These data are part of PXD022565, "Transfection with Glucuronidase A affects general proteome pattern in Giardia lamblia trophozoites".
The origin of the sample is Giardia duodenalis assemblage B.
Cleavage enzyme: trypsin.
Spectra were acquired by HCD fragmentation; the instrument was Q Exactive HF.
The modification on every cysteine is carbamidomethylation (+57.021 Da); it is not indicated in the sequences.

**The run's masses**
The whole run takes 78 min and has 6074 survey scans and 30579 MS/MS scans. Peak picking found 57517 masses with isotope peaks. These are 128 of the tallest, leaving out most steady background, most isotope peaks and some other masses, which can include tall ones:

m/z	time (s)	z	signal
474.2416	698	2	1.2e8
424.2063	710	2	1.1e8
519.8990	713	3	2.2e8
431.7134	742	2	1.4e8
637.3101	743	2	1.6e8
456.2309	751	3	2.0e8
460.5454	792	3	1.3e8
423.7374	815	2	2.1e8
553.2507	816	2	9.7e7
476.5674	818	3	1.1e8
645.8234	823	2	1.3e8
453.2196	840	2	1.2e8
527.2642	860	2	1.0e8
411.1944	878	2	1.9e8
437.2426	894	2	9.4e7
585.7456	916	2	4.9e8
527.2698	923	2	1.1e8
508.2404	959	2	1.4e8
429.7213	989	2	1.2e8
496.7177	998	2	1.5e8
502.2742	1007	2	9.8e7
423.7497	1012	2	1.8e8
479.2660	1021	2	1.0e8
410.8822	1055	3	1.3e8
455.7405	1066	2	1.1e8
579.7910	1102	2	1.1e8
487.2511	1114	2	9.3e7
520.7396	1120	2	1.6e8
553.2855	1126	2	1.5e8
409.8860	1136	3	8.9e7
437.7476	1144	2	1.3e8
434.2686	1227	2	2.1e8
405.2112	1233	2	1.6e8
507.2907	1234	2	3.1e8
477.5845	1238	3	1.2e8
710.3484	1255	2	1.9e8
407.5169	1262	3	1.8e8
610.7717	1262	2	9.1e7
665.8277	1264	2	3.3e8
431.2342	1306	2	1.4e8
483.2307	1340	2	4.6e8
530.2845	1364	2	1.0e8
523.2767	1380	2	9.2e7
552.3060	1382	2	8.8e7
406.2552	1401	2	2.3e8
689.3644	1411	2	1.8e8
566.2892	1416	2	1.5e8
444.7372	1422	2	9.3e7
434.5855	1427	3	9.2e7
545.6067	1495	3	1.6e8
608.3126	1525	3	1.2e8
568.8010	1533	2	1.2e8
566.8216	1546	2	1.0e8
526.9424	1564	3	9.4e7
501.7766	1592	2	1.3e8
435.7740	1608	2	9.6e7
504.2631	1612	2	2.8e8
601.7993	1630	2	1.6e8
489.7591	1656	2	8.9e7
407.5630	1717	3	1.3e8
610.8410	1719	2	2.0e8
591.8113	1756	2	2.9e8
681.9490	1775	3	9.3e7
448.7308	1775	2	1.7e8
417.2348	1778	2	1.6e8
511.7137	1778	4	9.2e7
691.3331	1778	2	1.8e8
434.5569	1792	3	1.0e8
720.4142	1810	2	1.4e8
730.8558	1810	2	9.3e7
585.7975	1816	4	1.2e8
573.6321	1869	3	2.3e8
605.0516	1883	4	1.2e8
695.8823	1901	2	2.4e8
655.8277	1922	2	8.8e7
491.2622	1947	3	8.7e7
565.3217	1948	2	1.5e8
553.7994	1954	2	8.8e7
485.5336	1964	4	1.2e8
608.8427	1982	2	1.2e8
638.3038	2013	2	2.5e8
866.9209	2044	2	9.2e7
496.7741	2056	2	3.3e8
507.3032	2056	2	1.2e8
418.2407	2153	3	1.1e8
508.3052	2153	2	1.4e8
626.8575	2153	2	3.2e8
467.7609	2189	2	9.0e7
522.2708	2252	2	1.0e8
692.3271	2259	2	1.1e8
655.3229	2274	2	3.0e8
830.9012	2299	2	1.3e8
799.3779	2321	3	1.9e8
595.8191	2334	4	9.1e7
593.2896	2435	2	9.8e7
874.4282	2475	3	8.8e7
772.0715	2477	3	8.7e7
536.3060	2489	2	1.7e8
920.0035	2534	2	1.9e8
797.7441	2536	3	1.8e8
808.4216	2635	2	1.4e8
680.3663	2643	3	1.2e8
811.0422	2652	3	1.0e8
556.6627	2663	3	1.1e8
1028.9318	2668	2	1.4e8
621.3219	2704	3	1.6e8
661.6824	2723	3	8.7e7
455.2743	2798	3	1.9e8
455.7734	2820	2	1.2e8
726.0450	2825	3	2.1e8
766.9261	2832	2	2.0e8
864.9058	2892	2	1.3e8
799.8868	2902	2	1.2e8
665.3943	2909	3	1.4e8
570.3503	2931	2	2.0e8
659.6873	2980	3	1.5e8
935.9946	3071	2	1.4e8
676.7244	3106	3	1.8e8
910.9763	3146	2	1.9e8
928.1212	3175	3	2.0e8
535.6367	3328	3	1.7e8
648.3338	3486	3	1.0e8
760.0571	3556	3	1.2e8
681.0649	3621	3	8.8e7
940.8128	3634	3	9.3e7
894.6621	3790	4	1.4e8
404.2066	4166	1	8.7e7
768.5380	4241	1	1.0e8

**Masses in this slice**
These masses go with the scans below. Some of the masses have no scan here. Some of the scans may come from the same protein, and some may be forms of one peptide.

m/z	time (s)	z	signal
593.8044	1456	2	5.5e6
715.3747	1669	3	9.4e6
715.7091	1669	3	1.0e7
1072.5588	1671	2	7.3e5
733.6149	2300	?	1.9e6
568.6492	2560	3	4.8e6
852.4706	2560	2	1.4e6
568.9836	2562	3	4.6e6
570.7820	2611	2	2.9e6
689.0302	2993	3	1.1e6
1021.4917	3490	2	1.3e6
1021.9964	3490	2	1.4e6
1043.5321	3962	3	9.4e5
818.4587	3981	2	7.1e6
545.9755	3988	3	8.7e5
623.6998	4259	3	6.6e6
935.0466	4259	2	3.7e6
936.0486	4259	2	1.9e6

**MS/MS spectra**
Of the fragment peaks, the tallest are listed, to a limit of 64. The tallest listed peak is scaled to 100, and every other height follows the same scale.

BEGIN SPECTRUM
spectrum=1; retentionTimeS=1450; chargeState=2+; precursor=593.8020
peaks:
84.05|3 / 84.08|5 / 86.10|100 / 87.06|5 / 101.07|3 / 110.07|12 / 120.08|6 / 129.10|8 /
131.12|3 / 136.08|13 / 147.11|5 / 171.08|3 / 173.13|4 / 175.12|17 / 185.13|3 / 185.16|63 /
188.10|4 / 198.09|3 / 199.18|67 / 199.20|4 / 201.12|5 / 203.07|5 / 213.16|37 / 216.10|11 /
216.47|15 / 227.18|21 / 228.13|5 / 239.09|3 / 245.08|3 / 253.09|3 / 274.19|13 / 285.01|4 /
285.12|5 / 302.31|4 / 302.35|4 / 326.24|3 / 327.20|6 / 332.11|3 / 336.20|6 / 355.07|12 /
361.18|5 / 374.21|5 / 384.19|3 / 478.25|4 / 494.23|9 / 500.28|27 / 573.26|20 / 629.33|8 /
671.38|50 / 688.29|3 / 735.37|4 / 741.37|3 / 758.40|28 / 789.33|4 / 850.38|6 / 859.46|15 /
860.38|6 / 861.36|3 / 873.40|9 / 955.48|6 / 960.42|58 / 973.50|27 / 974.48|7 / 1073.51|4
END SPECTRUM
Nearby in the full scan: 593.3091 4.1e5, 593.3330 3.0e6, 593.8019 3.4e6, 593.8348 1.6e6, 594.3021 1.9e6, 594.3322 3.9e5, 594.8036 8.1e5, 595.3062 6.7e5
Putative IDs:
- LLSDEEPEVR: 99%
From: Heat repeat family protein / Ser/Thr phosphatase 2A/ 65kDa reg sub A (QR46_4355, A0A132NNK2)
Peaks accounted for:
* 84.05 = immonium E-H2O
* 86.10 = immonium L/I
* 175.12 = y1
* 199.18 = a2
* 227.18 = b2
* 274.19 = y2
* 332.11 = int(SDE)
* 500.28 = y4
* 629.33 = y5
* 873.40 = y7
* 960.42 = y8
* 1073.51 = y9
Another precursor seems to contribute: VLNTSPSLAGAR, 2+, precursor 593.33. Ions: b2 213.16, b3 327.20, y4 374.21, y7 671.38, y9 859.46

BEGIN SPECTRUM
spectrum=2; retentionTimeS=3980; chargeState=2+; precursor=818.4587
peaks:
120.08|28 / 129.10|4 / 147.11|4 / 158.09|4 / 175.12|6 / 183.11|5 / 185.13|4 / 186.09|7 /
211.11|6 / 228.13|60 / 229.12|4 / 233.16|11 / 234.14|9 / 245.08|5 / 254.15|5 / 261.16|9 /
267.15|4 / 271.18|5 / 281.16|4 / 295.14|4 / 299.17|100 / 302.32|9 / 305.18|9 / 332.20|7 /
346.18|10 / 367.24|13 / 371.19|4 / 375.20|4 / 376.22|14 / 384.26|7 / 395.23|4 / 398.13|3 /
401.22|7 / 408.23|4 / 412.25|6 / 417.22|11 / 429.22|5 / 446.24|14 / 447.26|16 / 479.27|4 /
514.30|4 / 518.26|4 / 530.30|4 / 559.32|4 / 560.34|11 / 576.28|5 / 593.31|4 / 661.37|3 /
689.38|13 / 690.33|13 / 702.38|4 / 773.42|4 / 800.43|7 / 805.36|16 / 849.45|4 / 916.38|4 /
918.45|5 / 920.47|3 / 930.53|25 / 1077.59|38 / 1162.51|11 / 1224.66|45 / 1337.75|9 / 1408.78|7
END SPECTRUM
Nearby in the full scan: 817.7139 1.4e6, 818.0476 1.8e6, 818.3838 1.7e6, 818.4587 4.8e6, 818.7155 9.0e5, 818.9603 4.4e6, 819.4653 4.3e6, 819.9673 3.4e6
Putative IDs:
- INALFFIQELAAASK: 99%
From: Heat repeat family protein / Ser/Thr phosphatase 2A/ 65kDa reg sub A (QR46_4355, A0A132NNK2)
Peaks accounted for:
* 120.08 = immonium F
* 129.10 = y1-H2O
* 147.11 = y1
* 158.09 = int(NA-CO)
* 185.13 = int(AL)
* 186.09 = int(NA)
* 211.11 = b2-NH3
* 228.13 = b2
* 233.16 = int(LF-CO)
* 234.14 = y2
* 261.16 = int(LF)
* 267.15 = int(FF-CO)
* 271.18 = a3
* 281.16 = b3-H2O
* 295.14 = int(FF)
* 299.17 = b3
* 305.18 = y3
* 332.20 = int(ALF)
* 371.19 = int(IQE)
* 376.22 = y4
* 384.26 = a4
* 395.23 = b4-NH3
* 408.23 = int(LFF)
* 412.25 = b4
* 446.24 = int(NALF)
* 447.26 = y5
* 479.27 = int(ALFF)
* 518.26 = int(FIQE)
* 559.32 = b5
* 560.34 = y6
* 689.38 = y7
* 930.53 = y9
* 1077.59 = y10
* 1224.66 = y11
* 1337.75 = y12
* 1408.78 = y13
Another precursor seems to contribute: ENDGVGCAILFIDEIDCIAGNR, 3+, precursor 817.71. Ions: y1 175.12, y3 346.18, y4 417.22, y5 530.30, y6 690.33, y7 805.36, b9 916.38, y8 918.45, y10 1162.51

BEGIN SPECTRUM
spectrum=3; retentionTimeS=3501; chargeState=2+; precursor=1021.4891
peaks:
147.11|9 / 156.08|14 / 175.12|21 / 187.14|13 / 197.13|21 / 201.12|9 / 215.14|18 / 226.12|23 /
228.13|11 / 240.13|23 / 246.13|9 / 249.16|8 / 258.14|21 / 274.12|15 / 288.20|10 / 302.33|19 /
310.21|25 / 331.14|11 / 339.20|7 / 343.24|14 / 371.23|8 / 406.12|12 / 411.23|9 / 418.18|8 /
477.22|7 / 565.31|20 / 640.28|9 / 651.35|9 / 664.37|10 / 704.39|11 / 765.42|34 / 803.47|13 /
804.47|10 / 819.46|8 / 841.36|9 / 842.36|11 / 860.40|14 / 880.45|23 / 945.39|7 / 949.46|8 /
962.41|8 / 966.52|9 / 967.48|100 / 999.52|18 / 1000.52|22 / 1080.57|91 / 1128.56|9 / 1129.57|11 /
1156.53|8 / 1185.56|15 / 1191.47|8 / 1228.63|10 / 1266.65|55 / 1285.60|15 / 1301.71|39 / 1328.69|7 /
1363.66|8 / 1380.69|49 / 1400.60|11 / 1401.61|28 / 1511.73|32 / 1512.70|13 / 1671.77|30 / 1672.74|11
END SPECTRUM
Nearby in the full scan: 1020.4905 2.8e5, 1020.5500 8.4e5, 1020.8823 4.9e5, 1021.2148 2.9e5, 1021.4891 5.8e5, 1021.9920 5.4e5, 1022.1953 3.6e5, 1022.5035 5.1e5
Putative IDs:
- LSGLCMNWLSDTVNYIR: 90%
From: Heat repeat family protein / Ser/Thr phosphatase 2A/ 65kDa reg sub A (QR46_4355, A0A132NNK2)
Peaks accounted for:
* 175.12 = y1
* 201.12 = b2
* 240.13 = b3-H2O
* 246.13 = int(LC-CO)
* 258.14 = b3
* 274.12 = int(LC)
* 288.20 = y2
* 331.14 = int(GLC)
* 343.24 = a4
* 371.23 = b4
* 406.12 = int(CMN)
* 418.18 = int(SGLC)
* 565.31 = y4
* 664.37 = y5
* 765.42 = y6
* 880.45 = y7
* 945.39 = b8-NH3
* 949.46 = y8-H2O
* 962.41 = b8
* 967.48 = y8
* 1080.57 = y9
* 1266.65 = y10
* 1363.66 = y11-NH3
* 1380.69 = y11
* 1511.73 = y12
* 1671.77 = y13

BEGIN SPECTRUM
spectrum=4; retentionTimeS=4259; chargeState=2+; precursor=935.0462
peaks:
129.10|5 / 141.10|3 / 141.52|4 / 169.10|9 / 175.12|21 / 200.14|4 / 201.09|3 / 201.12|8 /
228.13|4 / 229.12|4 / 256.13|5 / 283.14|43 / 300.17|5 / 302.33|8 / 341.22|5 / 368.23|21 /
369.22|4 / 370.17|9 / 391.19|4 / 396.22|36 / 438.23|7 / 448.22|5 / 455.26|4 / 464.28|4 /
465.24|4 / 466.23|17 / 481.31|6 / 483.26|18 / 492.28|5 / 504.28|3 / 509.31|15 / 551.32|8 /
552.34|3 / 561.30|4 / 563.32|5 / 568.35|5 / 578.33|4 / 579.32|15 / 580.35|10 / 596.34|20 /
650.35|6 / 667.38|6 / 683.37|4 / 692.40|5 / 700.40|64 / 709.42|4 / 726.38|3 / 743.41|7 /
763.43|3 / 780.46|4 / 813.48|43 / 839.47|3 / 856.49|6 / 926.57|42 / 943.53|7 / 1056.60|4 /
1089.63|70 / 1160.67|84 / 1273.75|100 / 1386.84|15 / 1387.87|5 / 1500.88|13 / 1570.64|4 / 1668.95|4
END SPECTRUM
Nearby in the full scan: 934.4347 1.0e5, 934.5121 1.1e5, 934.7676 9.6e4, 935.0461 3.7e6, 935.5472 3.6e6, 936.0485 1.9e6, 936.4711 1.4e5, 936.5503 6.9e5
Putative IDs:
- ISPANILAYLLPVLTDR: 99%
From: Heat repeat family protein / Ser/Thr phosphatase 2A/ 65kDa reg sub A (QR46_4355, A0A132NNK2)
Peaks accounted for:
* 141.10 = int(PA-CO)
* 169.10 = int(PA)
* 175.12 = y1
* 200.14 = int(NI-CO)
* 201.12 = b2
* 228.13 = int(NI)
* 256.13 = int(SPA)
* 283.14 = int(PAN)
* 341.22 = a4
* 369.22 = b4
* 370.17 = int(SPAN)
* 391.19 = y3
* 396.22 = int(PANI)
* 455.26 = a5
* 465.24 = b5-H2O
* 466.23 = b5-NH3
* 483.26 = b5
* 504.28 = y4
* 509.31 = int(PANIL)
* 568.35 = a6
* 578.33 = b6-H2O
* 579.32 = b6-NH3
* 580.35 = int(PANILA)
* 596.34 = b6
* 683.37 = y6-NH3
* 692.40 = b7-NH3
* 700.40 = y6
* 709.42 = b7
* 763.43 = b8-NH3
* 780.46 = b8
* 813.48 = y7
* 926.57 = y8
* 943.53 = b9
* 1056.60 = b10
* 1089.63 = y9
* 1160.67 = y10
* 1273.75 = y11
* 1386.84 = y12
* 1500.88 = y13
* 1668.95 = y15

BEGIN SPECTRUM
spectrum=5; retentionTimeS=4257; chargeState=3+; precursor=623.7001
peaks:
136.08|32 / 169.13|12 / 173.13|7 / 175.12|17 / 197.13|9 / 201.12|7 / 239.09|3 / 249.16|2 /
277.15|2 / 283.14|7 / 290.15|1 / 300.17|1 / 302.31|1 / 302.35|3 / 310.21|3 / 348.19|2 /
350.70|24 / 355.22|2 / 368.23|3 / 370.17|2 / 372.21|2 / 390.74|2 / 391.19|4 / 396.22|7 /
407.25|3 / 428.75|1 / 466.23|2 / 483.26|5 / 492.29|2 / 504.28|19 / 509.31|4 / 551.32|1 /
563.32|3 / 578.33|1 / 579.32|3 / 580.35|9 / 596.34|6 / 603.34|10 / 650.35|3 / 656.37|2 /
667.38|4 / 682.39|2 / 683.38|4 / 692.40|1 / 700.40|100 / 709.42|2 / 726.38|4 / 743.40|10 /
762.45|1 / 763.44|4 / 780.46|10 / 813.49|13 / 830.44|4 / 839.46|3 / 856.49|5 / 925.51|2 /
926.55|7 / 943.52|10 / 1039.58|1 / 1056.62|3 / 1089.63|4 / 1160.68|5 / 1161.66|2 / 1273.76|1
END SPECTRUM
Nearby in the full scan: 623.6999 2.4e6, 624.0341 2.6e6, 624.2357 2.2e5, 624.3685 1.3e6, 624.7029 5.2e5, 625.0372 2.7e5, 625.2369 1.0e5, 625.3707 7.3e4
Same neutral mass as scan 4, in a different charge state and at about the same time. Shared peaks include scan 4's y1, y3, y4, y6, y7, y9, y10 and y11.
Putative IDs:
- ISPANILAYLLPVLTDR: 99%
From: Heat repeat family protein / Ser/Thr phosphatase 2A/ 65kDa reg sub A (QR46_4355, A0A132NNK2)
Peaks accounted for:
* 136.08 = immonium Y
* 169.13 = int(PV-CO)
* 173.13 = a2
* 175.12 = y1
* 197.13 = int(PV)
* 201.12 = b2
* 249.16 = int(YL-CO)
* 277.15 = int(YL)
* 283.14 = int(PAN)
* 290.15 = y2
* 310.21 = int(LPV)
* 348.19 = int(LAY)
* 350.70 = y6²⁺
* 370.17 = int(SPAN)
* 391.19 = y3
* 396.22 = int(PANI)
* 407.25 = y7²⁺
* 466.23 = b5-NH3
* 483.26 = b5
* 504.28 = y4
* 509.31 = int(PANIL)
* 578.33 = b6-H2O
* 579.32 = b6-NH3
* 580.35 = int(PANILA)
* 596.34 = b6
* 603.34 = y5
* 682.39 = y6-H2O
* 683.38 = y6-NH3
* 692.40 = b7-NH3
* 700.40 = y6
* 709.42 = b7
* 762.45 = b8-H2O
* 763.44 = b8-NH3
* 780.46 = b8
* 813.49 = y7
* 925.51 = b9-H2O
* 943.52 = b9
* 1039.58 = b10-NH3
* 1056.62 = b10
* 1089.63 = y9
* 1160.68 = y10
* 1273.76 = y11

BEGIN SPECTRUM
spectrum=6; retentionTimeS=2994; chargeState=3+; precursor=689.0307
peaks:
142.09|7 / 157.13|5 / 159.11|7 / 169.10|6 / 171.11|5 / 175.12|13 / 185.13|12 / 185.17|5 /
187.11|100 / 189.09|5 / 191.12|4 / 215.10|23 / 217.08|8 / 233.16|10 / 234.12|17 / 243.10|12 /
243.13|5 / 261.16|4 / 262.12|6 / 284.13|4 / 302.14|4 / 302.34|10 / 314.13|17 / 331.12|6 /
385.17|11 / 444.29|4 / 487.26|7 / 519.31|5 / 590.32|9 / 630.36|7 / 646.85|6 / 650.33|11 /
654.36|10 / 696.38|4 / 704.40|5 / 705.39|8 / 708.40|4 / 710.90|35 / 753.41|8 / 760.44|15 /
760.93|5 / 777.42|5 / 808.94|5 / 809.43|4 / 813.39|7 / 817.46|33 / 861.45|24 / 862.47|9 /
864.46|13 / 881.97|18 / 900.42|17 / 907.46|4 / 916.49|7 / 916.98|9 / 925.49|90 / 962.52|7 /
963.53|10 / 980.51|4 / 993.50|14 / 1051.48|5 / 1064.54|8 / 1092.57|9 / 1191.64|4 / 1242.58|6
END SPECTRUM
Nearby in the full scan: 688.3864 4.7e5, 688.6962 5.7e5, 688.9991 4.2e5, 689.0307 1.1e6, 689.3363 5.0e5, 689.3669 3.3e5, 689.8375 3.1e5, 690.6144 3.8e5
Putative IDs:
- DVSENVIQSIRDELYRK isolated at M+1: 99%
From: Heat repeat family protein / Ser/Thr phosphatase 2A/ 65kDa reg sub A (QR46_4355, A0A132NNK2)
Peaks accounted for:
* 187.11 = a2
* 215.10 = b2
* 243.13 = int(EL)
* 284.13 = b3-H2O
* 302.14 = b3
* 331.12 = int(SEN)
* 590.32 = y9²⁺
* 654.36 = y10²⁺
* 708.40 = y5
* 710.90 = y11²⁺
* 760.44 = y12²⁺
* 808.94 = y13-NH3²⁺
* 817.46 = y13²⁺
* 881.97 = y14²⁺
* 916.49 = y15-H2O²⁺
* 916.98 = y15-NH3²⁺
* 925.49 = y15²⁺

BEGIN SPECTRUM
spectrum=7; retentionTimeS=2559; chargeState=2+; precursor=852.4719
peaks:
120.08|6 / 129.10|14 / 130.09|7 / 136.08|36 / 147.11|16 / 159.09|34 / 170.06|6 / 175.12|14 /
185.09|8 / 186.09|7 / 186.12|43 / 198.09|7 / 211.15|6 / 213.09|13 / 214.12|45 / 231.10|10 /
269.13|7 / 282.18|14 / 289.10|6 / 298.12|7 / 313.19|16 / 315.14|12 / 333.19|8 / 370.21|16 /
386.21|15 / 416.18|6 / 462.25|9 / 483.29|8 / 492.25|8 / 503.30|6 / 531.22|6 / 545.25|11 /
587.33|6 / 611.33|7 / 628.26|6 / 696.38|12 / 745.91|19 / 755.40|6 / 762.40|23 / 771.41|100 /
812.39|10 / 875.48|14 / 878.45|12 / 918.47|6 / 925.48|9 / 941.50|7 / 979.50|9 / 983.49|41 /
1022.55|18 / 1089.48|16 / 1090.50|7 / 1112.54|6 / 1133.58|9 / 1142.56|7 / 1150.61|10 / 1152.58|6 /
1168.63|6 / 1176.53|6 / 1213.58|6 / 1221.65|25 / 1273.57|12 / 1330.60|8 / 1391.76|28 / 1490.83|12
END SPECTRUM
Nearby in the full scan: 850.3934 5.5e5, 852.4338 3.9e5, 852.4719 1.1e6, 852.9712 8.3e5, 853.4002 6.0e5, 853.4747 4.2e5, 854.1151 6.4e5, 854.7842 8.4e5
Putative IDs:
- NVVGLAQFIGKDDSIK: 99%
From: Heat repeat family protein / Ser/Thr phosphatase 2A/ 65kDa reg sub A (QR46_4355, A0A132NNK2)
Peaks accounted for:
* 120.08 = immonium F
* 129.10 = y1-H2O
* 130.09 = y1-NH3
* 147.11 = y1
* 186.12 = a2
* 214.12 = b2
* 313.19 = b3
* 370.21 = b4
* 416.18 = int(GKDD)
* 462.25 = y4
* 483.29 = b5
* 611.33 = y11²⁺
* 696.38 = y13²⁺
* 745.91 = y14²⁺
* 762.40 = y7
* 875.48 = y8
* 1022.55 = y9
* 1133.58 = y10-NH3
* 1150.61 = y10
* 1221.65 = y11
* 1391.76 = y13
* 1490.83 = y14
Another precursor seems to contribute: VSWGPSPEDMDDIVR, 2+, precursor 851.89. Ions: y1 175.12, y9 1089.48, y10 1176.53, y11 1273.57, y12 1330.60

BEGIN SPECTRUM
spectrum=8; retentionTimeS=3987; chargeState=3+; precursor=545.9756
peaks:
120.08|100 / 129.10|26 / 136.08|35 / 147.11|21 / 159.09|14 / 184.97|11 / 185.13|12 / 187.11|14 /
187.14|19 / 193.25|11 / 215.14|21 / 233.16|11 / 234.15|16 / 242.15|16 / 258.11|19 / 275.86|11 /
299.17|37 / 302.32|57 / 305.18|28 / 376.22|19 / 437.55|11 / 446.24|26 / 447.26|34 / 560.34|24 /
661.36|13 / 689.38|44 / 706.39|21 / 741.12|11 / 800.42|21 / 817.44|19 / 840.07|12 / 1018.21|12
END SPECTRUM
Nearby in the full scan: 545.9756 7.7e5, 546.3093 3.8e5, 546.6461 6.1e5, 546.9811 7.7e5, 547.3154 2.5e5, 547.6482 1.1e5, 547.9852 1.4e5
The same neutral mass as scan 2, at another charge and at about the same time. Shared peaks include that scan's b3, y1, y2, y3, y4, y5, y6 and y7.
Putative IDs:
- INALFFIQELAAASK: 98%
From: Heat repeat family protein / Ser/Thr phosphatase 2A/ 65kDa reg sub A (QR46_4355, A0A132NNK2)
Peaks accounted for:
* 120.08 = immonium F
* 129.10 = y1-H2O
* 147.11 = y1
* 185.13 = int(AL)
* 234.15 = y2
* 242.15 = int(IQ)
* 258.11 = int(QE)
* 299.17 = b3
* 305.18 = y3
* 376.22 = y4
* 447.26 = y5
* 560.34 = y6
* 689.38 = y7
* 706.39 = b6
* 800.42 = y8-NH3
* 817.44 = y8

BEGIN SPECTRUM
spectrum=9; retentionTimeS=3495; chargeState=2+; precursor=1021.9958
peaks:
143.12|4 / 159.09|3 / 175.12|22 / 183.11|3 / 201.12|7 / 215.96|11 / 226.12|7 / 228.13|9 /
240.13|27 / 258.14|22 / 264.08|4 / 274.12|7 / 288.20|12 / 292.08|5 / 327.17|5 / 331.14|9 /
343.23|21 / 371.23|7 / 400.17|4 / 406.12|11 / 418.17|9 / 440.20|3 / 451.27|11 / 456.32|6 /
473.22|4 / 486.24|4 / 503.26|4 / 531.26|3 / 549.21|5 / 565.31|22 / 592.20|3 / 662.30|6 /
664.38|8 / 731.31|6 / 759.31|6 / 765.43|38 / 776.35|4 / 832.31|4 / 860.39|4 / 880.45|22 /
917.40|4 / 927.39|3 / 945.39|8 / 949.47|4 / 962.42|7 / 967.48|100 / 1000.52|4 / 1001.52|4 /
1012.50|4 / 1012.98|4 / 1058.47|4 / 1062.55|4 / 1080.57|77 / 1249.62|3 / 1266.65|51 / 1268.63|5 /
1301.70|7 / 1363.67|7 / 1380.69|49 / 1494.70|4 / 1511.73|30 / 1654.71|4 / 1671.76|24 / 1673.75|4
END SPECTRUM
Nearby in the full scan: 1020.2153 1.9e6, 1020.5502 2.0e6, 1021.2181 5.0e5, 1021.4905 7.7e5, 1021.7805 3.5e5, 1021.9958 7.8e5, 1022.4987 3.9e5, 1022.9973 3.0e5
Putative IDs:
- LSGLCMNWLSDTVNYIR isolated at M+1: 99%
From: Heat repeat family protein / Ser/Thr phosphatase 2A/ 65kDa reg sub A (QR46_4355, A0A132NNK2)
Peaks accounted for:
* 159.09 = immonium W
* 175.12 = y1
* 183.11 = b2-H2O
* 201.12 = b2
* 240.13 = b3-H2O
* 258.14 = b3
* 264.08 = int(CM-CO)
* 274.12 = int(LC)
* 288.20 = y2
* 292.08 = int(CM)
* 331.14 = int(GLC)
* 343.23 = a4
* 371.23 = b4
* 406.12 = int(CMN)
* 418.17 = int(SGLC)
* 451.27 = y3
* 503.26 = a5
* 531.26 = b5
* 565.31 = y4
* 592.20 = int(CMNW)
* 662.30 = b6
* 664.38 = y5
* 765.43 = y6
* 776.35 = b7
* 880.45 = y7
* 945.39 = b8-NH3
* 949.47 = y8-H2O
* 962.42 = b8
* 967.48 = y8
* 1012.98 = precursor-NH3²⁺
* 1062.55 = y9-H2O
* 1080.57 = y9
* 1249.62 = y10-NH3
* 1266.65 = y10
* 1363.67 = y11-NH3
* 1380.69 = y11
* 1494.70 = y12-NH3
* 1511.73 = y12
* 1671.76 = y13

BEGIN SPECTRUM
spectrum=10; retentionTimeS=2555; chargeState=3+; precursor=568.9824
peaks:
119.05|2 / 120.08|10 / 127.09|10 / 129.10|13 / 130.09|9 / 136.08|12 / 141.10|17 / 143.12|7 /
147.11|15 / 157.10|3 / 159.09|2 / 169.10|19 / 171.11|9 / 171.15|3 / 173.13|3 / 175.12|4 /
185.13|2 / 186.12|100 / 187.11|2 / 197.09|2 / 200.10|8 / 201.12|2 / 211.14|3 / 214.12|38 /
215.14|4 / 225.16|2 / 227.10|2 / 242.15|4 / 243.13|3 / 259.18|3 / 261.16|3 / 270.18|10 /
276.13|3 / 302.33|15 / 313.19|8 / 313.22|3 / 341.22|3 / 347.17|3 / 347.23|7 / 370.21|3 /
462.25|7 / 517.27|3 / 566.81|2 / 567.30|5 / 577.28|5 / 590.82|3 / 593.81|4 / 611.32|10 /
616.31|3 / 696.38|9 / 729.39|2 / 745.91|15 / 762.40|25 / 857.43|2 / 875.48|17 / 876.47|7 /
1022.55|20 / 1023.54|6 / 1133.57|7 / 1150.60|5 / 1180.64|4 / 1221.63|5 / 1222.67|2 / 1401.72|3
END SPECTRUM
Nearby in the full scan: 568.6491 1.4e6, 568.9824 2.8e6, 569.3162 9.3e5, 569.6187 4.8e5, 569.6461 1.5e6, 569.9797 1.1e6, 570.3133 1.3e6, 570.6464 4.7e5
Putative IDs:
- NVVGLAQFIGKDDSIK isolated at M+1: 99%
From: Heat repeat family protein / Ser/Thr phosphatase 2A/ 65kDa reg sub A (QR46_4355, A0A132NNK2)
Peaks accounted for:
* 120.08 = immonium F
* 129.10 = y1-H2O
* 130.09 = y1-NH3
* 143.12 = int(GL-CO)
* 147.11 = y1
* 157.10 = int(VG)
* 171.11 = int(GL)
* 173.13 = int(SI-CO)
* 185.13 = int(LA)
* 186.12 = a2
* 197.09 = b2-NH3
* 200.10 = int(AQ)
* 201.12 = int(SI)
* 214.12 = b2
* 242.15 = int(GLA)
* 261.16 = int(FI)
* 270.18 = int(VGL)
* 276.13 = int(QF)
* 313.19 = b3
* 341.22 = int(VGLA)
* 347.17 = int(AQF)
* 347.23 = y3
* 370.21 = b4
* 462.25 = y4
* 566.81 = y10-H2O²⁺
* 567.30 = y10-NH3²⁺
* 577.28 = y5
* 611.32 = y11²⁺
* 696.38 = y13²⁺
* 745.91 = y14²⁺
* 762.40 = y7
* 875.48 = y8
* 1022.55 = y9
* 1133.57 = y10-NH3
* 1150.60 = y10
* 1221.63 = y11

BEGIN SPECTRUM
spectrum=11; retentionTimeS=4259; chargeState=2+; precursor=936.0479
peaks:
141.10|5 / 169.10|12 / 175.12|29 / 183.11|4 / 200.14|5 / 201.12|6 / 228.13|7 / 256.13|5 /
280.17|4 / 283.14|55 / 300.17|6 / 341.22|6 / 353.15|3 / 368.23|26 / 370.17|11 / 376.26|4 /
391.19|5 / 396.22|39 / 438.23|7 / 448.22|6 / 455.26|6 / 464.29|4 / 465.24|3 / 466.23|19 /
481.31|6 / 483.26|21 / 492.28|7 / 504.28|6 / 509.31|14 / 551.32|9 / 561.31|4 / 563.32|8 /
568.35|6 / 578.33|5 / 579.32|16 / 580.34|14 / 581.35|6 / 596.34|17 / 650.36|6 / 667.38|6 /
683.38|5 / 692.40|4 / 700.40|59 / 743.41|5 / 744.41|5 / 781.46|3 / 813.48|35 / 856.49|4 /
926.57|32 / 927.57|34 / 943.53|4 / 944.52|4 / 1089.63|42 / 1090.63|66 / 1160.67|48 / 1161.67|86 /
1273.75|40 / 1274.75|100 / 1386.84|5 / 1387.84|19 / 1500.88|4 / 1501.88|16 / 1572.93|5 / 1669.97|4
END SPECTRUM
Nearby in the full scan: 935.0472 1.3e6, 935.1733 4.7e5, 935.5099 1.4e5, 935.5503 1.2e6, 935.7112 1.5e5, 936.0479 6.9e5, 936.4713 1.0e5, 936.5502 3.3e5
Putative IDs:
- ISPANILAYLLPVLTDR isolated at M+2: 99%
From: Heat repeat family protein / Ser/Thr phosphatase 2A/ 65kDa reg sub A (QR46_4355, A0A132NNK2)
Peaks accounted for:
* 175.12 = y1
* 183.11 = b2-H2O
* 201.12 = b2
* 256.13 = int(SPA)
* 280.17 = b3-H2O
* 283.14 = int(PAN)
* 341.22 = int(NIL)
* 370.17 = int(SPAN)
* 391.19 = y3
* 396.22 = int(PANI)
* 455.26 = a5
* 466.23 = b5-NH3
* 483.26 = b5
* 504.28 = y4
* 509.31 = int(PANIL)
* 568.35 = a6
* 578.33 = b6-H2O
* 579.32 = b6-NH3
* 596.34 = b6
* 683.38 = y6-NH3
* 692.40 = b7-NH3
* 700.40 = y6
* 813.48 = y7
* 926.57 = y8
* 927.57 = y8+i
* 943.53 = b9
* 1089.63 = y9
* 1090.63 = y9+i
* 1160.67 = y10
* 1161.67 = y10+i
* 1273.75 = y11
* 1274.75 = y11+i
* 1386.84 = y12
* 1387.84 = y12+i
* 1500.88 = y13
* 1501.88 = y13+i

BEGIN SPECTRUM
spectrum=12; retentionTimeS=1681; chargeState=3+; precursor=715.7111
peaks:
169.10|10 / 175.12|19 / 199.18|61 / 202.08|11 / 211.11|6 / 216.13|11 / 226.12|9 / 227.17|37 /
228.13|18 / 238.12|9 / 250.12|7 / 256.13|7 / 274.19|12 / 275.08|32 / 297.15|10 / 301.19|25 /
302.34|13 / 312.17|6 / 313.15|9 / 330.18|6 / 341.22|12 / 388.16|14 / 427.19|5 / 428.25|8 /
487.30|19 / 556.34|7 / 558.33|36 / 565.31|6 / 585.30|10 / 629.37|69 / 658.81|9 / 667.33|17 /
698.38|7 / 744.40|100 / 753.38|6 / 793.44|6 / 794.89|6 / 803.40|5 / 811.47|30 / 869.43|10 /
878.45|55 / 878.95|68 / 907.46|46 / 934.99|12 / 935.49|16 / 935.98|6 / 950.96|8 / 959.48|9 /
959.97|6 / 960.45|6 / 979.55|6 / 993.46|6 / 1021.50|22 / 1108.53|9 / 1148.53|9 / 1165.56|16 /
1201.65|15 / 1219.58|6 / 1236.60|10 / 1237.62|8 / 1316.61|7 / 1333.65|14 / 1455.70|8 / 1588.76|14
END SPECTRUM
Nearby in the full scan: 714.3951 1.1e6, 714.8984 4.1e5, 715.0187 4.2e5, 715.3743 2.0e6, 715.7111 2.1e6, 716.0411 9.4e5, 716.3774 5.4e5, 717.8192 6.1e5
Putative IDs:
- ILNSKPSAPAGSNYDAANVVR isolated at M+1: 99%
From: Heat repeat family protein / Ser/Thr phosphatase 2A/ 65kDa reg sub A (QR46_4355, A0A132NNK2)
Peaks accounted for:
* 169.10 = int(AP)
* 175.12 = y1
* 199.18 = a2
* 202.08 = int(NS)
* 216.13 = int(SK)
* 226.12 = int(PAG)
* 227.17 = b2
* 228.13 = int(LN)
* 238.12 = int(PSA-H2O)
* 256.13 = int(PSA)
* 274.19 = y2
* 297.15 = int(APAG)
* 312.17 = int(NSK-H2O)
* 313.15 = int(PAGS)
* 330.18 = int(NSK)
* 341.22 = b3
* 427.19 = int(PAGSN)
* 428.25 = b4
* 487.30 = y4
* 556.34 = b5
* 558.33 = y5
* 629.37 = y6
* 658.81 = y13-NH3²⁺
* 667.33 = y13²⁺
* 744.40 = y7
* 794.89 = y16²⁺
* 811.47 = b8
* 907.46 = y8
* 950.96 = y19-NH3²⁺
* 959.48 = y19²⁺
* 979.55 = b10
* 1021.50 = y9
* 1108.53 = y10
* 1148.53 = y11-NH3
* 1165.56 = y11
* 1219.58 = y12-NH3
* 1236.60 = y12
* 1316.61 = y13-NH3
* 1333.65 = y13
* 1588.76 = y16

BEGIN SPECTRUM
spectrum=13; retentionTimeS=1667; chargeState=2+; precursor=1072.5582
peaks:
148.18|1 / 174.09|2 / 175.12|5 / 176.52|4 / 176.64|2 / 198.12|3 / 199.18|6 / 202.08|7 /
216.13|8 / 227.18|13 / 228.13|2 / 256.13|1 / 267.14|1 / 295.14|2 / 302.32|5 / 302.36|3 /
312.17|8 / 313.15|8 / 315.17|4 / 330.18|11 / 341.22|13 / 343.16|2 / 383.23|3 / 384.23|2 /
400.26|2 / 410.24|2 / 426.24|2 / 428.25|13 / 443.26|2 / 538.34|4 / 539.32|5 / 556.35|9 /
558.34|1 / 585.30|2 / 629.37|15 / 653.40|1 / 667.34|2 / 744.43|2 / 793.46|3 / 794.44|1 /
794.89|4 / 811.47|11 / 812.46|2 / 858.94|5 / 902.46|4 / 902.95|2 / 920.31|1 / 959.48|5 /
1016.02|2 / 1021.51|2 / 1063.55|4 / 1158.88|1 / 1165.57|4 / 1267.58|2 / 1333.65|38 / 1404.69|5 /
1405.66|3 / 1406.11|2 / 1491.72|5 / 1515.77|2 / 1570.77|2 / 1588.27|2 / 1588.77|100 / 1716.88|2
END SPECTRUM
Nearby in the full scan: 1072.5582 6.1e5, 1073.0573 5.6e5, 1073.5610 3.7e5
Putative IDs:
- ILNSKPSAPAGSNYDAANVVR: 99%
From: Heat repeat family protein / Ser/Thr phosphatase 2A/ 65kDa reg sub A (QR46_4355, A0A132NNK2)
Peaks accounted for:
* 174.09 = int(NS-CO)
* 175.12 = y1
* 198.12 = int(SK-H2O)
* 199.18 = a2
* 202.08 = int(NS)
* 216.13 = int(SK)
* 227.18 = b2
* 228.13 = int(LN)
* 256.13 = int(PSA)
* 312.17 = int(NSK-H2O)
* 313.15 = int(PAGS)
* 315.17 = int(LNS)
* 330.18 = int(NSK)
* 341.22 = b3
* 384.23 = int(KPSA)
* 400.26 = a4
* 410.24 = b4-H2O
* 428.25 = b4
* 443.26 = int(LNSK)
* 538.34 = b5-H2O
* 539.32 = b5-NH3
* 556.35 = b5
* 558.34 = y5
* 629.37 = y6
* 653.40 = b6
* 667.34 = y13²⁺
* 793.46 = b8-H2O
* 794.44 = b8-NH3
* 794.89 = y16²⁺
* 811.47 = b8
* 858.94 = y17²⁺
* 902.46 = y18²⁺
* 959.48 = y19²⁺
* 1016.02 = y20²⁺
* 1021.51 = y9
* 1063.55 = precursor-H2O²⁺
* 1165.57 = y11
* 1333.65 = y13
* 1404.69 = y14
* 1491.72 = y15
* 1515.77 = b15
* 1570.77 = y16-H2O
* 1588.77 = y16
* 1716.88 = y17

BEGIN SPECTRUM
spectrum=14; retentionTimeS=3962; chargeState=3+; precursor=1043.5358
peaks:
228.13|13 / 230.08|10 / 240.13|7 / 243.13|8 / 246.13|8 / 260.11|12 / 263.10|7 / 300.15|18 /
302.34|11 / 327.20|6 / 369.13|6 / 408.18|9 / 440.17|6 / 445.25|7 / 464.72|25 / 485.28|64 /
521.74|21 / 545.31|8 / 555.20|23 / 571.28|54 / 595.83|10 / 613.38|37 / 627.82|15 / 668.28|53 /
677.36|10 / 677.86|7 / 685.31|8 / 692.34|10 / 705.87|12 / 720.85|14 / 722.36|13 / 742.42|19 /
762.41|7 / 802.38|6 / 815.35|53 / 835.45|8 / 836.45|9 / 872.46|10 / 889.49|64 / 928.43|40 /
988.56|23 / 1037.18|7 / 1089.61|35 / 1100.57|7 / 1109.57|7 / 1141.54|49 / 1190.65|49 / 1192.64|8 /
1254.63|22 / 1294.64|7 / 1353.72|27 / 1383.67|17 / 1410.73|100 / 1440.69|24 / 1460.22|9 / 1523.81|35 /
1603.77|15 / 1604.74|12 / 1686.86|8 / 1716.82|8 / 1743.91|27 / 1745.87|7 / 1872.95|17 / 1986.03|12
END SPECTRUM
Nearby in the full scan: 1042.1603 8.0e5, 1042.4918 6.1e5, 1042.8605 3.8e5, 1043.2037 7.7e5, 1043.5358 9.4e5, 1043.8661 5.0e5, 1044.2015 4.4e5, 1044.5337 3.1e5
Putative IDs:
- HACADIFINVLEGYLGYTTVFEKPAATK: 90%
From: Heat repeat family protein / Ser/Thr phosphatase 2A/ 65kDa reg sub A (QR46_4355, A0A132NNK2)
Peaks accounted for:
* 240.13 = int(PAA)
* 300.15 = int(ADI)
* 327.20 = int(INV)
* 369.13 = b3
* 408.18 = b7²⁺
* 440.17 = b4
* 464.72 = b8²⁺
* 521.74 = b9²⁺
* 555.20 = b5
* 571.28 = b10²⁺
* 627.82 = b11²⁺
* 668.28 = b6
* 692.34 = b12²⁺
* 720.85 = b13²⁺
* 802.38 = b14²⁺
* 815.35 = b7
* 928.43 = b8
* 1141.54 = b10
* 1254.63 = b11
* 1383.67 = b12
* 1440.69 = b13
* 1603.77 = b14

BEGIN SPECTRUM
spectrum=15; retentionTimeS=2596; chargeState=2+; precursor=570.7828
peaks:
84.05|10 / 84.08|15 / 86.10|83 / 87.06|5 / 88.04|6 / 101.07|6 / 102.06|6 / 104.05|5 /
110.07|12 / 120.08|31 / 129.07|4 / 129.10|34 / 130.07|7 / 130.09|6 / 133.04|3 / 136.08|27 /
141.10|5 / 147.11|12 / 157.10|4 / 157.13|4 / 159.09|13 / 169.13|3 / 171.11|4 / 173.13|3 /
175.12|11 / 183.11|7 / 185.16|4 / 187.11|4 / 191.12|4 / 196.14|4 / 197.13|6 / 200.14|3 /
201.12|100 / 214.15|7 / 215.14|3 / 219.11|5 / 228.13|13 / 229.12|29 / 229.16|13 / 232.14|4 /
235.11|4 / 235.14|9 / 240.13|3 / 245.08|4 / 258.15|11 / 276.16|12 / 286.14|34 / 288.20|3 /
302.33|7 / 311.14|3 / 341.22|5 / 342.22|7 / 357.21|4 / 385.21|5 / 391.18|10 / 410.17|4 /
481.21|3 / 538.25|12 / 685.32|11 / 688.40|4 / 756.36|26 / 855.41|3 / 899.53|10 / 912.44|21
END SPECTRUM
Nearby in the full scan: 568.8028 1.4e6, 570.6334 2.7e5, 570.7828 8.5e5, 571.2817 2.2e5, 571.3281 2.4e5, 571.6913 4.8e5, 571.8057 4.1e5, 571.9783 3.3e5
Putative IDs:
- DLGVAFFDEK: 99%
From: Heat repeat family protein / Ser/Thr phosphatase 2A/ 65kDa reg sub A (QR46_4355, A0A132NNK2)
Peaks accounted for:
* 84.05 = immonium E-H2O
* 84.08 = immonium K-NH3
* 86.10 = immonium L/I
* 88.04 = a1
* 102.06 = immonium E
* 120.08 = immonium F
* 129.10 = y1-H2O
* 130.09 = y1-NH3
* 147.11 = y1
* 157.10 = int(GV)
* 171.11 = int(LG)
* 191.12 = int(AF-CO)
* 201.12 = a2
* 219.11 = int(AF)
* 228.13 = int(GVA)
* 229.12 = b2
* 245.08 = int(DE)
* 258.15 = a3
* 276.16 = y2
* 286.14 = b3
* 341.22 = int(LGVA)
* 357.21 = a4
* 385.21 = b4
* 391.18 = y3
* 410.17 = int(FFD)
* 481.21 = int(AFFD)
* 538.25 = y4
* 685.32 = y5
* 756.36 = y6
* 912.44 = y8

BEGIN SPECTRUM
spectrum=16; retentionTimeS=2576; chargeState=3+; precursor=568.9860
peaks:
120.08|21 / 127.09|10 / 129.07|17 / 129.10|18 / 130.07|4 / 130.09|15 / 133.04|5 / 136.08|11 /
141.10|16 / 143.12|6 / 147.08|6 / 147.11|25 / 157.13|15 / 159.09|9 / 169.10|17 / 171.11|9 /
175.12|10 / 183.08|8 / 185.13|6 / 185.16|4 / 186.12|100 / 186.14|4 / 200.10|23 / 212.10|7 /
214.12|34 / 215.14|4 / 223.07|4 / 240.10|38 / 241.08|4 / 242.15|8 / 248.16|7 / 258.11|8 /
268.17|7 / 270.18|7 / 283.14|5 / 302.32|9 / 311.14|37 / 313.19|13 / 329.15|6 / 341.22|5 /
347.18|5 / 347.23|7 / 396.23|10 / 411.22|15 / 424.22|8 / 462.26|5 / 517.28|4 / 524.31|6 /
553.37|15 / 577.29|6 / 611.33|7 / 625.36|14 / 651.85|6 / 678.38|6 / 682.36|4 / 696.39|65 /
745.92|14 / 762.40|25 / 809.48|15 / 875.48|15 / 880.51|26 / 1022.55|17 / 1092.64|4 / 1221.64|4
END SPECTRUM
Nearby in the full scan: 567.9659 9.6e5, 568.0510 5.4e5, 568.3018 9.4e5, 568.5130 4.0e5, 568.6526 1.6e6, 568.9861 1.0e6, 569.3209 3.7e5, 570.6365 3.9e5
Putative IDs:
- NVVGLAQFIGKDDSIK isolated at M+1: 99%
From: Heat repeat family protein / Ser/Thr phosphatase 2A/ 65kDa reg sub A (QR46_4355, A0A132NNK2)
Peaks accounted for:
* 120.08 = immonium F
* 129.10 = y1-H2O
* 130.09 = y1-NH3
* 143.12 = int(GL-CO)
* 147.11 = y1
* 157.13 = int(LA-CO)
* 171.11 = int(GL)
* 185.13 = int(LA)
* 186.12 = a2
* 200.10 = int(AQ)
* 214.12 = b2
* 242.15 = int(GLA)
* 270.18 = int(VGL)
* 313.19 = b3
* 341.22 = int(VGLA)
* 347.23 = y3
* 462.26 = y4
* 577.29 = y5
* 611.33 = y11²⁺
* 696.39 = y13²⁺
* 745.92 = y14²⁺
* 762.40 = y7
* 875.48 = y8
* 1022.55 = y9
* 1221.64 = y11

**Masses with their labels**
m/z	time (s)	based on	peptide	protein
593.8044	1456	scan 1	LLSDEEPEVR	Heat repeat family protein / Ser/Thr phosphatase 2A/ 65kDa reg sub A (A0A132NNK2)
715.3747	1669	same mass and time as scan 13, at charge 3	ILNSKPSAPAGSNYDAANVVR	Heat repeat family protein / Ser/Thr phosphatase 2A/ 65kDa reg sub A (A0A132NNK2)
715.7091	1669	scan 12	ILNSKPSAPAGSNYDAANVVR isolated at M+1	Heat repeat family protein / Ser/Thr phosphatase 2A/ 65kDa reg sub A (A0A132NNK2)
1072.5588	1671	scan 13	ILNSKPSAPAGSNYDAANVVR	Heat repeat family protein / Ser/Thr phosphatase 2A/ 65kDa reg sub A (A0A132NNK2)
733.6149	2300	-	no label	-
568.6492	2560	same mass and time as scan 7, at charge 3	NVVGLAQFIGKDDSIK	Heat repeat family protein / Ser/Thr phosphatase 2A/ 65kDa reg sub A (A0A132NNK2)
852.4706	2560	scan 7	NVVGLAQFIGKDDSIK	Heat repeat family protein / Ser/Thr phosphatase 2A/ 65kDa reg sub A (A0A132NNK2)
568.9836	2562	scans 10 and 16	NVVGLAQFIGKDDSIK isolated at M+1	Heat repeat family protein / Ser/Thr phosphatase 2A/ 65kDa reg sub A (A0A132NNK2)
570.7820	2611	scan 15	DLGVAFFDEK	Heat repeat family protein / Ser/Thr phosphatase 2A/ 65kDa reg sub A (A0A132NNK2)
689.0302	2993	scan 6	DVSENVIQSIRDELYRK isolated at M+1	Heat repeat family protein / Ser/Thr phosphatase 2A/ 65kDa reg sub A (A0A132NNK2)
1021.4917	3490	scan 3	LSGLCMNWLSDTVNYIR	Heat repeat family protein / Ser/Thr phosphatase 2A/ 65kDa reg sub A (A0A132NNK2)
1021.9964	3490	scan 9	LSGLCMNWLSDTVNYIR isolated at M+1	Heat repeat family protein / Ser/Thr phosphatase 2A/ 65kDa reg sub A (A0A132NNK2)
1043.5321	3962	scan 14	HACADIFINVLEGYLGYTTVFEKPAATK	Heat repeat family protein / Ser/Thr phosphatase 2A/ 65kDa reg sub A (A0A132NNK2)
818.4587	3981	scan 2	INALFFIQELAAASK	Heat repeat family protein / Ser/Thr phosphatase 2A/ 65kDa reg sub A (A0A132NNK2)
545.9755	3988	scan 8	INALFFIQELAAASK	Heat repeat family protein / Ser/Thr phosphatase 2A/ 65kDa reg sub A (A0A132NNK2)
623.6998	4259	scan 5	ISPANILAYLLPVLTDR	Heat repeat family protein / Ser/Thr phosphatase 2A/ 65kDa reg sub A (A0A132NNK2)
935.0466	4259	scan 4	ISPANILAYLLPVLTDR	Heat repeat family protein / Ser/Thr phosphatase 2A/ 65kDa reg sub A (A0A132NNK2)
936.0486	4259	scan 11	ISPANILAYLLPVLTDR isolated at M+2	Heat repeat family protein / Ser/Thr phosphatase 2A/ 65kDa reg sub A (A0A132NNK2)

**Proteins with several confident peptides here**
- Scans 1, 2, 3, 4, 5, 6, 7, 8, 9, 10, 11, 12, 13, 14, 15 and 16: 9 peptides of Heat repeat family protein / Ser/Thr phosphatase 2A/ 65kDa reg sub A (QR46_4355, A0A132NNK2). These scans cover residues 245-261, 276-303, 337-357, 362-371, 385-401, 417-432, 502-528 and 568-582 of its 656 residues.